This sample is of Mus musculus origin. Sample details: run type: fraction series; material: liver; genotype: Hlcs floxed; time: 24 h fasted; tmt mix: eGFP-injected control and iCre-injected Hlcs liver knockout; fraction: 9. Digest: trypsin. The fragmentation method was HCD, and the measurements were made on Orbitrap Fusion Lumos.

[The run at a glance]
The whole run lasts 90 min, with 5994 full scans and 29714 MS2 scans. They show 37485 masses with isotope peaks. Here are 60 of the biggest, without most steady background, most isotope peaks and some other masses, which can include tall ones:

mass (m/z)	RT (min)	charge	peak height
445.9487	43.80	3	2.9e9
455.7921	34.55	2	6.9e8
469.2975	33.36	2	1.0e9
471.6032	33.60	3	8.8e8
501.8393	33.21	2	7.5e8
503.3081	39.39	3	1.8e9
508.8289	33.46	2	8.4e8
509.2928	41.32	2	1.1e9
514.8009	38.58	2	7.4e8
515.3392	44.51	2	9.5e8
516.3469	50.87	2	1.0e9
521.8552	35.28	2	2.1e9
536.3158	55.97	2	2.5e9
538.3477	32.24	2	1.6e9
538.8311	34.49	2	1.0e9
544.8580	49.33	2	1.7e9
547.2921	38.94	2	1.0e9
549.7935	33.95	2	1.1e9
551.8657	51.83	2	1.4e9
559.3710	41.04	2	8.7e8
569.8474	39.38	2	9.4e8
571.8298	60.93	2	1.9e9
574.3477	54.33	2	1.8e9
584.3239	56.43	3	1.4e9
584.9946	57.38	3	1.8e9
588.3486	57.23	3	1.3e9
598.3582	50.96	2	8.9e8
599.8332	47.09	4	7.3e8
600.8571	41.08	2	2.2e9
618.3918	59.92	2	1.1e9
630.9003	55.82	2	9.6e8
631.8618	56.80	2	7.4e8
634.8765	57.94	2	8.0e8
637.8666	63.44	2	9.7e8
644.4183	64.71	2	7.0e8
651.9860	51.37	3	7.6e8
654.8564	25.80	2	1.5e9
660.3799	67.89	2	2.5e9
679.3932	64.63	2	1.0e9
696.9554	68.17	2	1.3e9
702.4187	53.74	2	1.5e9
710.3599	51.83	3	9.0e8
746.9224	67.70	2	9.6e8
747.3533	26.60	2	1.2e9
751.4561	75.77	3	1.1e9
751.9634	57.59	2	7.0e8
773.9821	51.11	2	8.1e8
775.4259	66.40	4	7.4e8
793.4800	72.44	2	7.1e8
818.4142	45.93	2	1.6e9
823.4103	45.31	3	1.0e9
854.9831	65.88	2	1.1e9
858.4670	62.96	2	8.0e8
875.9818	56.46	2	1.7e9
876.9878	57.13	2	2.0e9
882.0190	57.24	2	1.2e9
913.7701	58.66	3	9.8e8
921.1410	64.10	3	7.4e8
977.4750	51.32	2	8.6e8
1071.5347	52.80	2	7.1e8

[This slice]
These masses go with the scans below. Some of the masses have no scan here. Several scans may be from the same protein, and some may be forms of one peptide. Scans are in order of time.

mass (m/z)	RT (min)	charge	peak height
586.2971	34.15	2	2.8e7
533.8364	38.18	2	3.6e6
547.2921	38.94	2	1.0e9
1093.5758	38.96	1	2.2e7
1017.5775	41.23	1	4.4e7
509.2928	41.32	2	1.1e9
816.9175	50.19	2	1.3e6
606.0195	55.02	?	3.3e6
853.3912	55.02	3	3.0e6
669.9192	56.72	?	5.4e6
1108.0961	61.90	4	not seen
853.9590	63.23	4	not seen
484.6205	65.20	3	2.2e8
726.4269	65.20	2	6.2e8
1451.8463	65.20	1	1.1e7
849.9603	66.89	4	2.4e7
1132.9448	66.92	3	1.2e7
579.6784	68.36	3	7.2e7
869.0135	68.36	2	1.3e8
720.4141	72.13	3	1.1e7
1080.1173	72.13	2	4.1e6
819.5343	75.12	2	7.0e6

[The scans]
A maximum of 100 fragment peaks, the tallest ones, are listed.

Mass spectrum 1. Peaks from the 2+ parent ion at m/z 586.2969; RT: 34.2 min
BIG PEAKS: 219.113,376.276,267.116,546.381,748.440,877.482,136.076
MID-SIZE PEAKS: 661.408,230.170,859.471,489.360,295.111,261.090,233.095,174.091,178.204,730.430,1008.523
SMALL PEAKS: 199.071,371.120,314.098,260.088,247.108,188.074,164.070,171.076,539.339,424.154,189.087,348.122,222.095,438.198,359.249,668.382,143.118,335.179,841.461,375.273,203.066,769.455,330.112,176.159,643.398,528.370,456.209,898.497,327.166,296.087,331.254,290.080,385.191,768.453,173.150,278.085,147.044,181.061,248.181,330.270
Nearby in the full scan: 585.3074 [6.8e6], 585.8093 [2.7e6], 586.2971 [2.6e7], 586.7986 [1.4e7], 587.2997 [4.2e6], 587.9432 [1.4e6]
Interpretation: YMESDGIK(tmt) [99%]
Protein: Carbamoyl-phosphate synthase [ammonia], mitochondrial (Cps1, Q8C196)
Ions assigned: imm Y = 136.076, int SD = 203.066, tag ion = 230.170, int ME-CO = 233.095, int SDG = 260.088, int ME = 261.090, a2+ = 267.116, b2+ = 295.111, int MES-H2O = 330.112, int MES = 348.122, y1-NH3+ = 359.249, y1+ = 376.276, b3+ = 424.154, y2+ = 489.360, y3-H2O+ = 528.370, y3+ = 546.381, y4-H2O+ = 643.398, y4+ = 661.408, y5-H2O+ = 730.430, y5+ = 748.440, y6-H2O+ = 859.471, y6+ = 877.482, y7+ = 1008.523

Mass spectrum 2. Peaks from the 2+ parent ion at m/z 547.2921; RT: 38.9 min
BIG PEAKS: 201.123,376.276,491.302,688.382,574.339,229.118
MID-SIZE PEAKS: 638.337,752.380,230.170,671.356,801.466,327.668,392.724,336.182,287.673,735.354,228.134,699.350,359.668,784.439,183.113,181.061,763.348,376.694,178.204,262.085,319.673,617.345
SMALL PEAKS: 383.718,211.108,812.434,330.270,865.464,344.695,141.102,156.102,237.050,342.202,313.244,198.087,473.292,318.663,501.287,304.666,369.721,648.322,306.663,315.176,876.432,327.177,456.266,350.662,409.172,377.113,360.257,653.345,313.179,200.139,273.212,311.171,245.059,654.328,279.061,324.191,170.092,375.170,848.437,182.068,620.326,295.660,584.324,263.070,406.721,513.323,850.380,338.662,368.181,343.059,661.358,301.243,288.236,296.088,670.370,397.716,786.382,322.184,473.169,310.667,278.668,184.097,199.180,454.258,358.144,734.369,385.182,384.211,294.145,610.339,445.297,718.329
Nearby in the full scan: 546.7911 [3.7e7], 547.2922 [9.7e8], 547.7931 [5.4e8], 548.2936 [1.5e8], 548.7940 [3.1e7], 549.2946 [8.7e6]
Interpretation: DILNM(ox)DK(tmt) [99%]
Protein: Carbamoyl-phosphate synthase [ammonia], mitochondrial (Cps1, Q8C196)
Ions assigned: int LN-CO = 200.139, a2+ = 201.123, b2-H2O+ = 211.108, int LN = 228.134, b2+ = 229.118, tag ion = 230.170, int NM(ox) = 262.085, int M(ox)D = 263.070, b3-H2O+ = 324.191, b3+ = 342.202, y4-CH4SO++ = 344.695, y4-NH3++ = 368.181, int LNM(ox) = 375.170, y1+ = 376.276, y4++ = 376.694, int NM(ox)D = 377.113, y2-H2O+ = 473.292, y2+ = 491.302, y3-CH4SO+ = 574.339, y3-H2O+ = 620.326, y3+ = 638.337, y4-CH4SO+ = 688.382, y4-H2O+ = 734.369, y4-NH3+ = 735.354, y4+ = 752.380, y5-CH4SO+ = 801.466, y5-NH3+ = 848.437, y5+ = 865.464

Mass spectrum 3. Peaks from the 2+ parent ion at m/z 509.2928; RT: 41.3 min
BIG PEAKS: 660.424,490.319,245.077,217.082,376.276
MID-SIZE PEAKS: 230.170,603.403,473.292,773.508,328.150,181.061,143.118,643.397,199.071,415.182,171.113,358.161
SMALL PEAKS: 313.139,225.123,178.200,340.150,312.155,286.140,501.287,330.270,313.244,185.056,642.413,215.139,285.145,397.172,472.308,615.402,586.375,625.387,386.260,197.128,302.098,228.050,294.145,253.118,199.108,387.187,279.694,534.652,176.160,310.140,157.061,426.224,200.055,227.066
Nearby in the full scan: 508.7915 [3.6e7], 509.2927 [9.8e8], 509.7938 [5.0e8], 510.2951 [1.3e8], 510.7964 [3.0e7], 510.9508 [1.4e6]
Interpretation: DELGLNK(tmt) [99%]
Protein: Carbamoyl-phosphate synthase [ammonia], mitochondrial (Cps1, Q8C196)
Ions assigned: int LG-CO = 143.118, int LG = 171.113, a2+ = 217.082, b2-H2O+ = 227.066, tag ion = 230.170, b2+ = 245.077, b3-H2O+ = 340.150, b3+ = 358.161, y1+ = 376.276, a4+ = 387.187, b4-H2O+ = 397.172, b4+ = 415.182, y2-H2O+ = 472.308, y2-NH3+ = 473.292, y2+ = 490.319, y3-NH3+ = 586.375, y3+ = 603.403, y4-H2O+ = 642.413, y4-NH3+ = 643.397, y4+ = 660.424, y5+ = 773.508

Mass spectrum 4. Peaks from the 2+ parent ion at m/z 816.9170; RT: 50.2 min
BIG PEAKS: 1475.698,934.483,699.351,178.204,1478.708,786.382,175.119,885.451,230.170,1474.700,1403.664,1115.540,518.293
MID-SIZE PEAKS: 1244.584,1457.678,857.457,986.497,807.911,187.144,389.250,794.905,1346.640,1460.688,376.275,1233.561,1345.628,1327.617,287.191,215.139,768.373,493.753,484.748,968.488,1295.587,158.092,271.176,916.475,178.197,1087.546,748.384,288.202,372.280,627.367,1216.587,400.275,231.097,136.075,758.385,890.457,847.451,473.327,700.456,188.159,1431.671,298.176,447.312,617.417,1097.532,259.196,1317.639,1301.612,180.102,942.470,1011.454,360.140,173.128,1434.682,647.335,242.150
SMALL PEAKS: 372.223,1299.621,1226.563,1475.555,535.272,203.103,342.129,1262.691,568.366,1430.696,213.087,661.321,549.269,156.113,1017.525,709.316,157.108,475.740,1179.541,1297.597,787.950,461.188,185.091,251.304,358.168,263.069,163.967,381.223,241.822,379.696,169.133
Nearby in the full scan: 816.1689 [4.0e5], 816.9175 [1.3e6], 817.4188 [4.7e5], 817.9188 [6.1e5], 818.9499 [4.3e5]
Interpretation: (tmt)-GLN(-nh3)SDSVTEETLR [70%]
Protein: Carbamoyl-phosphate synthase [ammonia], mitochondrial (Cps1, Q8C196), if the peptide is right
Ions assigned: y1-H2O+ = 157.108, y1-NH3+ = 158.092, y1+ = 175.119, int TL-CO = 187.144, int TE-CO = 203.103, int TE-H2O = 213.087, int TL = 215.139, tag ion = 230.170, int TE = 231.097, a1+ = 259.196, y2-NH3+ = 271.176, b1+ = 287.191, y2+ = 288.202, int TEE-H2O = 342.129, int TEE = 360.140, y3-NH3+ = 372.223, a2+ = 372.280, y3+ = 389.250, b2+ = 400.275, int TEET = 461.188, y4+ = 518.293, y5+ = 647.335, b5+ = 699.351, y6+ = 748.384, a6+ = 758.385, b6-H2O+ = 768.373, b6+ = 786.382, parent-H2O++ = 807.911, y7+ = 847.451, a7+ = 857.457, b7+ = 885.451, y8-H2O+ = 916.475, y8+ = 934.483, b8-H2O+ = 968.488, b8+ = 986.497, a9+ = 1087.546, b9-H2O+ = 1097.532, b9+ = 1115.540, a10+ = 1216.587, b10-H2O+ = 1226.563, y11+ = 1233.561, b10+ = 1244.584, a11+ = 1317.639, b11-H2O+ = 1327.617, b11+ = 1345.628, y12+ = 1346.640

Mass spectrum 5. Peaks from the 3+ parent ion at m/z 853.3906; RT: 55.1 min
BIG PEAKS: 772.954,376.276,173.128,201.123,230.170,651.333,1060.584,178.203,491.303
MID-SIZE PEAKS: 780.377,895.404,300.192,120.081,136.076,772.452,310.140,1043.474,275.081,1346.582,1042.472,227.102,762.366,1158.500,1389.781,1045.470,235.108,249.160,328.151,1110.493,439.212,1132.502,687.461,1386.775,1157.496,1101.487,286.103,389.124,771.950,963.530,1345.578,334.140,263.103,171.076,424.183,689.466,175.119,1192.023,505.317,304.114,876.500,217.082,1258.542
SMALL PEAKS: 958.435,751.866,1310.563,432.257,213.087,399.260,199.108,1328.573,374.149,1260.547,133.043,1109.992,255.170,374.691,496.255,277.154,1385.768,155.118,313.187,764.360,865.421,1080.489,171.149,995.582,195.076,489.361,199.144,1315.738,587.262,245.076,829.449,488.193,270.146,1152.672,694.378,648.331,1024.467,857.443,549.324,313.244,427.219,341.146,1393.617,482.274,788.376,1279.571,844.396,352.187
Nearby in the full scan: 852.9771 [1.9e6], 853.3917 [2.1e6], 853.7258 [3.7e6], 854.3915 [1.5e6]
Interpretation: TVVVNC(cam)NPETVSTDFDEC(cam)DK(tmt) [99%]
Protein: Carbamoyl-phosphate synthase [ammonia], mitochondrial (Cps1, Q8C196)
Ions assigned: imm F = 120.081, imm C(cam) = 133.043, a2+ = 173.128, b2+ = 201.123, tag ion = 230.170, int STD-H2O = 286.103, b3+ = 300.192, int STD = 304.114, int PET-H2O = 310.140, int VVN = 313.187, int PET = 328.151, int NPE = 341.146, int VNC(cam) = 374.149, y1+ = 376.276, int NC(cam)N = 389.124, b4+ = 399.260, int PETV = 427.219, int VNC(cam)N = 488.193, y2+ = 491.303, y3+ = 651.333, y4-H2O+ = 762.366, y4+ = 780.377, y5+ = 895.404, y6-H2O+ = 1024.467, y6+ = 1042.472, y7+ = 1157.496, y7+ 13C = 1158.500, y8+ = 1258.542, y9+ = 1345.578

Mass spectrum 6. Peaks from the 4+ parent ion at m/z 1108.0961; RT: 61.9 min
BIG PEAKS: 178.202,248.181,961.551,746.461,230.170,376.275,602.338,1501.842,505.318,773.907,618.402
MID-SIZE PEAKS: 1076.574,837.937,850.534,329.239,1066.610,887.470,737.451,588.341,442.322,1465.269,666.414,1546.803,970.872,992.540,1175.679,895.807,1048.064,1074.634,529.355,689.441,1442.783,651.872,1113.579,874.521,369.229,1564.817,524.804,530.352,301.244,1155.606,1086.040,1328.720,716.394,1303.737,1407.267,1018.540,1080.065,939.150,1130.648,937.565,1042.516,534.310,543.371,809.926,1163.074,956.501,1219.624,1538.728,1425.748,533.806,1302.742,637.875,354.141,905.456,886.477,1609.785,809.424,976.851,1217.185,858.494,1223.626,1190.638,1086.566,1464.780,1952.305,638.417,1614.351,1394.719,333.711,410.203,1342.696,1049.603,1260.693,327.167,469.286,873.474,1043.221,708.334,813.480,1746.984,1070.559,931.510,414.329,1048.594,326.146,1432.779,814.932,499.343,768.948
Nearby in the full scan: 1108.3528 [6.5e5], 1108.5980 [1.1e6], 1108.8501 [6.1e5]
Interpretation: (tmt)-GRVISHAISEH(ox)VEDAGVHSGDATLMLPTQTISQGAIEK(tmt) [35%] / (tmt)-GRVISH(ox)AISEHVEDAGVHSGDATLMLPTQTISQGAIEK(tmt) [35%] / (tmt)-GRVISHAISEHVEDAGVHSGDATLM(ox)LPTQTISQGAIEK(tmt) [10%] / (tmt)-GRVISHAISEHVEDAGVH(ox)SGDATLMLPTQTISQGAIEK(tmt) [10%]
The doubt is over which residue is modified.
Protein: Carbamoyl-phosphate synthase [ammonia], mitochondrial (Cps1, Q8C196)
Ions assigned under the best match: tag ion = 230.170, int PTQ = 327.167, y1+ = 376.275, y2+ = 505.318, y9++ = 588.341, y3+ = 618.402, b4-NH3+ = 638.417, y4+ = 689.441, y5+ = 746.461, y14++ = 873.474, y6+ = 874.521, b25+++ = 939.150, y7+ = 961.551, b18++ = 1070.559, y8+ = 1074.634, y9+ = 1175.679, y10+ = 1303.737, b24++ = 1342.696, b11+ = 1432.779, y12+ = 1501.842

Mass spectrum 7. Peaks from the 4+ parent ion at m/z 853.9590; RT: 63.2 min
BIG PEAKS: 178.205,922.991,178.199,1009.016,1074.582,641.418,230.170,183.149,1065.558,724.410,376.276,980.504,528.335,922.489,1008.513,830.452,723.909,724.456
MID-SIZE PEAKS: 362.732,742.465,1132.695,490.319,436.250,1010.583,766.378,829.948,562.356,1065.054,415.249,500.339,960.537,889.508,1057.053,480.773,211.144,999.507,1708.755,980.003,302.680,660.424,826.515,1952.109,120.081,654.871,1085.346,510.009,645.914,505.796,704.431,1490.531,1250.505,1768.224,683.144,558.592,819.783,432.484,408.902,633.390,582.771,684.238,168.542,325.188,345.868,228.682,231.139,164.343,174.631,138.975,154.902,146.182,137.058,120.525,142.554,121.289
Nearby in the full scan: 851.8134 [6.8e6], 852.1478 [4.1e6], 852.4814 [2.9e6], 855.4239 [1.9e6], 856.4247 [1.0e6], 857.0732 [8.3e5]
Against scan 3, the neutral mass is about 2395.24 Da heavier. Shared peaks include that scan's y1+, y2+ and y4+.
Interpretation: (tmt)-GQILTM(ox)ANPIIGN(deam)GGAPDTTARDELGLNK(tmt) [90%]
Protein: Carbamoyl-phosphate synthase [ammonia], mitochondrial (Cps1, Q8C196)
Ions assigned: tag ion = 230.170, int NPI = 325.188, y1+ = 376.276, b2+ = 415.249, y2+ = 490.319, a3+ = 500.339, b3+ = 528.335, b4+ = 641.418, y4+ = 660.424, y11++ = 723.909, y11++ 13C = 724.410, b5-H2O+ = 724.456, b5+ = 742.465, y13++ = 829.948, y13++ 13C = 830.452, b6+ = 889.508, y16++ = 922.489, y16++ 13C = 922.991, b7+ = 960.537, y17++ = 980.003, y18-H2O++ = 999.507, y18++ = 1008.513, y18++ 13C = 1009.016, b8-CH4SO+ = 1010.583, y19++ = 1065.054, y19++ 13C = 1065.558, b8+ = 1074.582

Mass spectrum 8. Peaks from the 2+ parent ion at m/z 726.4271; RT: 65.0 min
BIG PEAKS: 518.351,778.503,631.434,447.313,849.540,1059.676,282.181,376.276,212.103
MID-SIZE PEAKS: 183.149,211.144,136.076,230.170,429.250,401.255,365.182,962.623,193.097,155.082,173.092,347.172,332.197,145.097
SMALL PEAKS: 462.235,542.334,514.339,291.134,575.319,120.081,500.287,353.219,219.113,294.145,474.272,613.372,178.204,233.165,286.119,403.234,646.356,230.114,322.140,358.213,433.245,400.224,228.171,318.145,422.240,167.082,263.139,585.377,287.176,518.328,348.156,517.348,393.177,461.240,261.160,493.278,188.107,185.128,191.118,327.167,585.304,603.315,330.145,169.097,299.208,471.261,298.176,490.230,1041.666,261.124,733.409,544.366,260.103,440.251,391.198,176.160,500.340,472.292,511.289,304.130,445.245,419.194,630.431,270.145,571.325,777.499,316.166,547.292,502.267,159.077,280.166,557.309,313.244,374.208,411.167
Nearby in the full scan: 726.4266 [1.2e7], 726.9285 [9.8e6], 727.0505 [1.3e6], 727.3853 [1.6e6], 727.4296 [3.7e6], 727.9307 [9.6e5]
Interpretation: ATGYPLAFIAAK(tmt) [99%]
Protein: Carbamoyl-phosphate synthase [ammonia], mitochondrial (Cps1, Q8C196)
Ions assigned: imm F = 120.081, imm Y = 136.076, a2+ = 145.097, b2-H2O+ = 155.082, int TG = 159.077, b2+ = 173.092, int PL-CO = 183.149, int LA = 185.128, int AF-CO = 191.118, int PL = 211.144, b3-H2O+ = 212.103, int AF = 219.113, b3+ = 230.114, tag ion = 230.170, int FI-CO = 233.165, int YP = 261.124, int FI = 261.160, int PLA = 282.181, int TGY-H2O = 304.130, int GYP = 318.145, int TGY = 322.140, int LAF = 332.197, a4+ = 365.182, int YPL = 374.208, y1+ = 376.276, b4+ = 393.177, int AFIA = 403.234, int TGYP = 419.194, int PLAF = 429.250, int YPLA = 445.245, y2+ = 447.313, a5+ = 462.235, b5+ = 490.230, y3-H2O+ = 500.340, y3+ = 518.351, int PLAFI = 542.334, a6+ = 575.319, b6-H2O+ = 585.304, b6+ = 603.315, int PLAFIA = 613.372, y4+ = 631.434, y5+ = 778.503, y6+ = 849.540, y7+ = 962.623, y8+ = 1059.676

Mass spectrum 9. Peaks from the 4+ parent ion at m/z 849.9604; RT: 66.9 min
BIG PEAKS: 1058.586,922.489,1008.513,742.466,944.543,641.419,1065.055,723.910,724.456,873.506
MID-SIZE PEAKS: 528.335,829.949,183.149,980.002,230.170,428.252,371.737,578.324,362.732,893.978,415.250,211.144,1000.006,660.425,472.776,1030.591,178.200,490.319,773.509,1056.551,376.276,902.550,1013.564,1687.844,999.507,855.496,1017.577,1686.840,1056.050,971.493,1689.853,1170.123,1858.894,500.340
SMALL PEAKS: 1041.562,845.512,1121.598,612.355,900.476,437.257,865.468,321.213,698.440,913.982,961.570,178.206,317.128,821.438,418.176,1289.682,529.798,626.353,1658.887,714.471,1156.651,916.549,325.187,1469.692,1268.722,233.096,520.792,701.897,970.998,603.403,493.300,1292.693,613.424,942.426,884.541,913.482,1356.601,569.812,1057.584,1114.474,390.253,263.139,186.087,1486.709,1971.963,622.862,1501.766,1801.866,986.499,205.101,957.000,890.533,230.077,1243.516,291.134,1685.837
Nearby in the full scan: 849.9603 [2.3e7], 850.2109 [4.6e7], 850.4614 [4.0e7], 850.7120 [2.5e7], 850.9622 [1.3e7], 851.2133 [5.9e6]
Against scan 7, the neutral mass is about 15.99 Da lighter. Shared peaks include that scan's y2+, y4+, y11++, y13++, y16++, y17++, y18++ and y19++. Moved by the same mass: that scan's b6+ to 873.506, b7+ to 944.543, b8+ to 1058.586.
Interpretation: (tmt)-GQILTMANPIIGN(deam)GGAPDTTARDELGLNK(tmt) [99%]
Protein: Carbamoyl-phosphate synthase [ammonia], mitochondrial (Cps1, Q8C196)
Ions assigned: int PI-CO = 183.149, int AN = 186.087, int TM-CO = 205.101, int PI = 211.144, int GN(deam)G = 230.077, tag ion = 230.170, int TM = 233.096, int MAN = 317.128, int NPI = 325.187, y1+ = 376.276, b2+ = 415.250, int TMAN = 418.176, y2+ = 490.319, a3+ = 500.340, b3+ = 528.335, y3+ = 603.403, a4+ = 613.424, y9++ = 622.862, b4+ = 641.419, y4+ = 660.425, a5+ = 714.471, y11++ = 723.910, b5-H2O+ = 724.456, b5+ = 742.466, y5+ = 773.509, y13-NH3++ = 821.438, y13++ = 829.949, a6+ = 845.512, b6-H2O+ = 855.496, y14++ = 865.468, b6+ = 873.506, y6-H2O+ = 884.541, y15++ = 893.978, y6+ = 902.550, y16-H2O++ = 913.482, y16-NH3++ = 913.982, a7+ = 916.549, y16++ = 922.489, b7+ = 944.543, y17-H2O++ = 970.998, y17-NH3++ = 971.493, y17++ = 980.002, y18-H2O++ = 999.507, y18-NH3++ = 1000.006, y18++ = 1008.513, y7+ = 1017.577, a8+ = 1030.591, b8-NH3+ = 1041.562, y19-H2O++ = 1056.050, y19-NH3++ = 1056.551, b8+ = 1058.586, y19++ = 1065.055, y20++ = 1121.598, y8-NH3+ = 1156.651, y21++ = 1170.123, b10+ = 1268.722, y13+ = 1658.887

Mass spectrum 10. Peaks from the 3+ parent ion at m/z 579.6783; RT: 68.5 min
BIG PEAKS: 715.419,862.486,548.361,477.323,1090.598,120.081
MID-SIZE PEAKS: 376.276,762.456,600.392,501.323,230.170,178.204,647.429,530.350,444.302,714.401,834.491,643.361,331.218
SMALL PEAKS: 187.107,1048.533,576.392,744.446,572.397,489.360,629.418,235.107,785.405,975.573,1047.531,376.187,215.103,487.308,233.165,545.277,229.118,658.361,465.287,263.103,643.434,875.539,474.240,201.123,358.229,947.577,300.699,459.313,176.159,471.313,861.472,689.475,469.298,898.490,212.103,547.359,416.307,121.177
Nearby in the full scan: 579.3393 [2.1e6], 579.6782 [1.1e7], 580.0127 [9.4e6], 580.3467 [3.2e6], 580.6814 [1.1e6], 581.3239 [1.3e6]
Interpretation: (tmt)-TLGVDFIDVATK(tmt) [99%]
Protein: Carbamoyl-phosphate synthase [ammonia], mitochondrial (Cps1, Q8C196)
Ions assigned: imm F = 120.081, int VD-CO = 187.107, int ID-CO = 201.123, int VD = 215.103, int ID = 229.118, tag ion = 230.170, int DF-CO = 235.107, int DF = 263.103, b1+ = 331.218, int DFI = 376.187, y1+ = 376.276, a2+ = 416.307, b2+ = 444.302, y2-H2O+ = 459.313, y2+ = 477.323, b3+ = 501.323, y3-H2O+ = 530.350, y3+ = 548.361, a4+ = 572.397, b4+ = 600.392, y4-H2O+ = 629.418, y4+ = 647.429, b5+ = 715.419, y5-H2O+ = 744.446, y5+ = 762.456, a6+ = 834.491, b6+ = 862.486, y6+ = 875.539, a7+ = 947.577, b7+ = 975.573, b8+ = 1090.598

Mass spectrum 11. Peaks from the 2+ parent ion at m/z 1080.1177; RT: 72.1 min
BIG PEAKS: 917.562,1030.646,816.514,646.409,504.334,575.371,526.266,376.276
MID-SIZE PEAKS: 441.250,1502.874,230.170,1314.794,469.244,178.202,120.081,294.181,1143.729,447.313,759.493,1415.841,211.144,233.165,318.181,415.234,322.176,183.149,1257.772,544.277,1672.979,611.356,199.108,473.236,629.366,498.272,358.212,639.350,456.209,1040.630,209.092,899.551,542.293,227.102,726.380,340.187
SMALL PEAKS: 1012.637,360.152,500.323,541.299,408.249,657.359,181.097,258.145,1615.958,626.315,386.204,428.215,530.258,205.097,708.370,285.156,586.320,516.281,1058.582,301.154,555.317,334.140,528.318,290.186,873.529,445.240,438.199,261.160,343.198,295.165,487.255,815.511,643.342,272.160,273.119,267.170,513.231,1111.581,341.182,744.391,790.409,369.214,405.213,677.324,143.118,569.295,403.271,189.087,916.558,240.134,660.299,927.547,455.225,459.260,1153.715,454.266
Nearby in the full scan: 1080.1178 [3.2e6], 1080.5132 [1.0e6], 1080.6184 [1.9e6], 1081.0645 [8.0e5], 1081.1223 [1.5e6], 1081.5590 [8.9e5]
Interpretation: EPLFGISTGNIITGLAAGAK(tmt) [99%]
Protein: Carbamoyl-phosphate synthase [ammonia], mitochondrial (Cps1, Q8C196)
Ions assigned: imm F = 120.081, int PL-CO = 183.149, int ST = 189.087, a2+ = 199.108, int FG = 205.097, b2-H2O+ = 209.092, int PL = 211.144, b2+ = 227.102, tag ion = 230.170, int LF-CO = 233.165, int GIS-H2O = 240.134, int GIS = 258.145, int LF = 261.160, int ITG = 272.160, int TGN = 273.119, int GNI = 285.156, int LFG = 318.181, b3-H2O+ = 322.176, b3+ = 340.187, int TGLA = 343.198, int PLF = 358.212, int STGN = 360.152, y1+ = 376.276, int TGNI = 386.204, int FGIS = 405.213, int PLFG = 415.234, y2+ = 447.313, a4+ = 459.260, b4-H2O+ = 469.244, b4+ = 487.255, y3+ = 504.334, a5+ = 516.281, b5-H2O+ = 526.266, int PLFGI = 528.318, b5+ = 544.277, y4+ = 575.371, a6+ = 629.366, b6-H2O+ = 639.350, y5+ = 646.409, b6+ = 657.359, b7-H2O+ = 726.380, b7+ = 744.391, y6+ = 759.493, y7+ = 816.514, y8-H2O+ = 899.551, y8+ = 917.562, y9-H2O+ = 1012.637, y9+ = 1030.646, b11-H2O+ = 1111.581, y10+ = 1143.729, y11+ = 1257.772, y12+ = 1314.794, y13+ = 1415.841, y14+ = 1502.874, y15+ = 1615.958, y16+ = 1672.979

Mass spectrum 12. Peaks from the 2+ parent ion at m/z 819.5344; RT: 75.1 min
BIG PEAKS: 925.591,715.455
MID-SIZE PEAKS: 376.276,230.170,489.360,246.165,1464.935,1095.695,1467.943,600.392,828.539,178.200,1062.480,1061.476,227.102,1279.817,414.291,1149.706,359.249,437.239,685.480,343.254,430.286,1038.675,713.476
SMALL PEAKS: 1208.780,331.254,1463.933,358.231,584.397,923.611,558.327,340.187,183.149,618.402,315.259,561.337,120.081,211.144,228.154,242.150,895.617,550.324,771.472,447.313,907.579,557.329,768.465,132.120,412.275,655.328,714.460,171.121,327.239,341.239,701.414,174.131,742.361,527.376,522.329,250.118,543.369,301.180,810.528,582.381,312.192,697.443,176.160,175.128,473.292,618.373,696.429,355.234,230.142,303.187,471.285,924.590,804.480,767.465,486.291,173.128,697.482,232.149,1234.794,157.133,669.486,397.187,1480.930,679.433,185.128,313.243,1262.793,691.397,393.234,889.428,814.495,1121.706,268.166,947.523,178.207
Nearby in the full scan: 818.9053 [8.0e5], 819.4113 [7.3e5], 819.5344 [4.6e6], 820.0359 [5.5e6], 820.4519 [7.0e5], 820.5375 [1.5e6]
Interpretation: unassigned

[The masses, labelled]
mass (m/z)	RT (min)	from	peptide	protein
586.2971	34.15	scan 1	YMESDGIK(tmt)	Cps1
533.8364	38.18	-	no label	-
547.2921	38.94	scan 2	DILNM(ox)DK(tmt)	Cps1
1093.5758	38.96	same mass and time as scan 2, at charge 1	DILNM(ox)DK(tmt)	Cps1
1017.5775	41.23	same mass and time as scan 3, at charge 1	DELGLNK(tmt)	Cps1
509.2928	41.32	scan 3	DELGLNK(tmt)	Cps1
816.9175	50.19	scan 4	(tmt)-GLN(-nh3)SDSVTEETLR (uncertain)	Cps1, if the peptide is right
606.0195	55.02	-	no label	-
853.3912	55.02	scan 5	TVVVNC(cam)NPETVSTDFDEC(cam)DK(tmt)	Cps1
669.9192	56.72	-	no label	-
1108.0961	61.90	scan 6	(tmt)-GRVISHAISEH(ox)VEDAGVHSGDATLMLPTQTISQGAIEK(tmt) (site uncertain)	Cps1
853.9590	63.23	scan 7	(tmt)-GQILTM(ox)ANPIIGN(deam)GGAPDTTARDELGLNK(tmt)	Cps1
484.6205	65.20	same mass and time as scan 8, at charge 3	ATGYPLAFIAAK(tmt)	Cps1
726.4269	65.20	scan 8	ATGYPLAFIAAK(tmt)	Cps1
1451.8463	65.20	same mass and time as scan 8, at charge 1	ATGYPLAFIAAK(tmt)	Cps1
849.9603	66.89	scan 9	(tmt)-GQILTMANPIIGN(deam)GGAPDTTARDELGLNK(tmt)	Cps1
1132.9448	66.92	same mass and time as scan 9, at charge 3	(tmt)-GQILTMANPIIGN(deam)GGAPDTTARDELGLNK(tmt)	Cps1
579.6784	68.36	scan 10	(tmt)-TLGVDFIDVATK(tmt)	Cps1
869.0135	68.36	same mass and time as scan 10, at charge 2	(tmt)-TLGVDFIDVATK(tmt)	Cps1
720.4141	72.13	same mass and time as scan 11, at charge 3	EPLFGISTGNIITGLAAGAK(tmt)	Cps1
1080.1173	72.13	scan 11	EPLFGISTGNIITGLAAGAK(tmt)	Cps1
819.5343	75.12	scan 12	no label	-

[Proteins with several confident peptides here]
- Scans 1, 2, 3, 5, 6, 7, 8, 9, 10 and 11: 9 peptides of Carbamoyl-phosphate synthase [ammonia], mitochondrial (Cps1, Q8C196). These scans cover residues 91-127, 288-307, 729-740, 883-889, 1010-1029, 1185-1222 and 1270-1281 of its 1500 residues. Scan 4 may belong here too.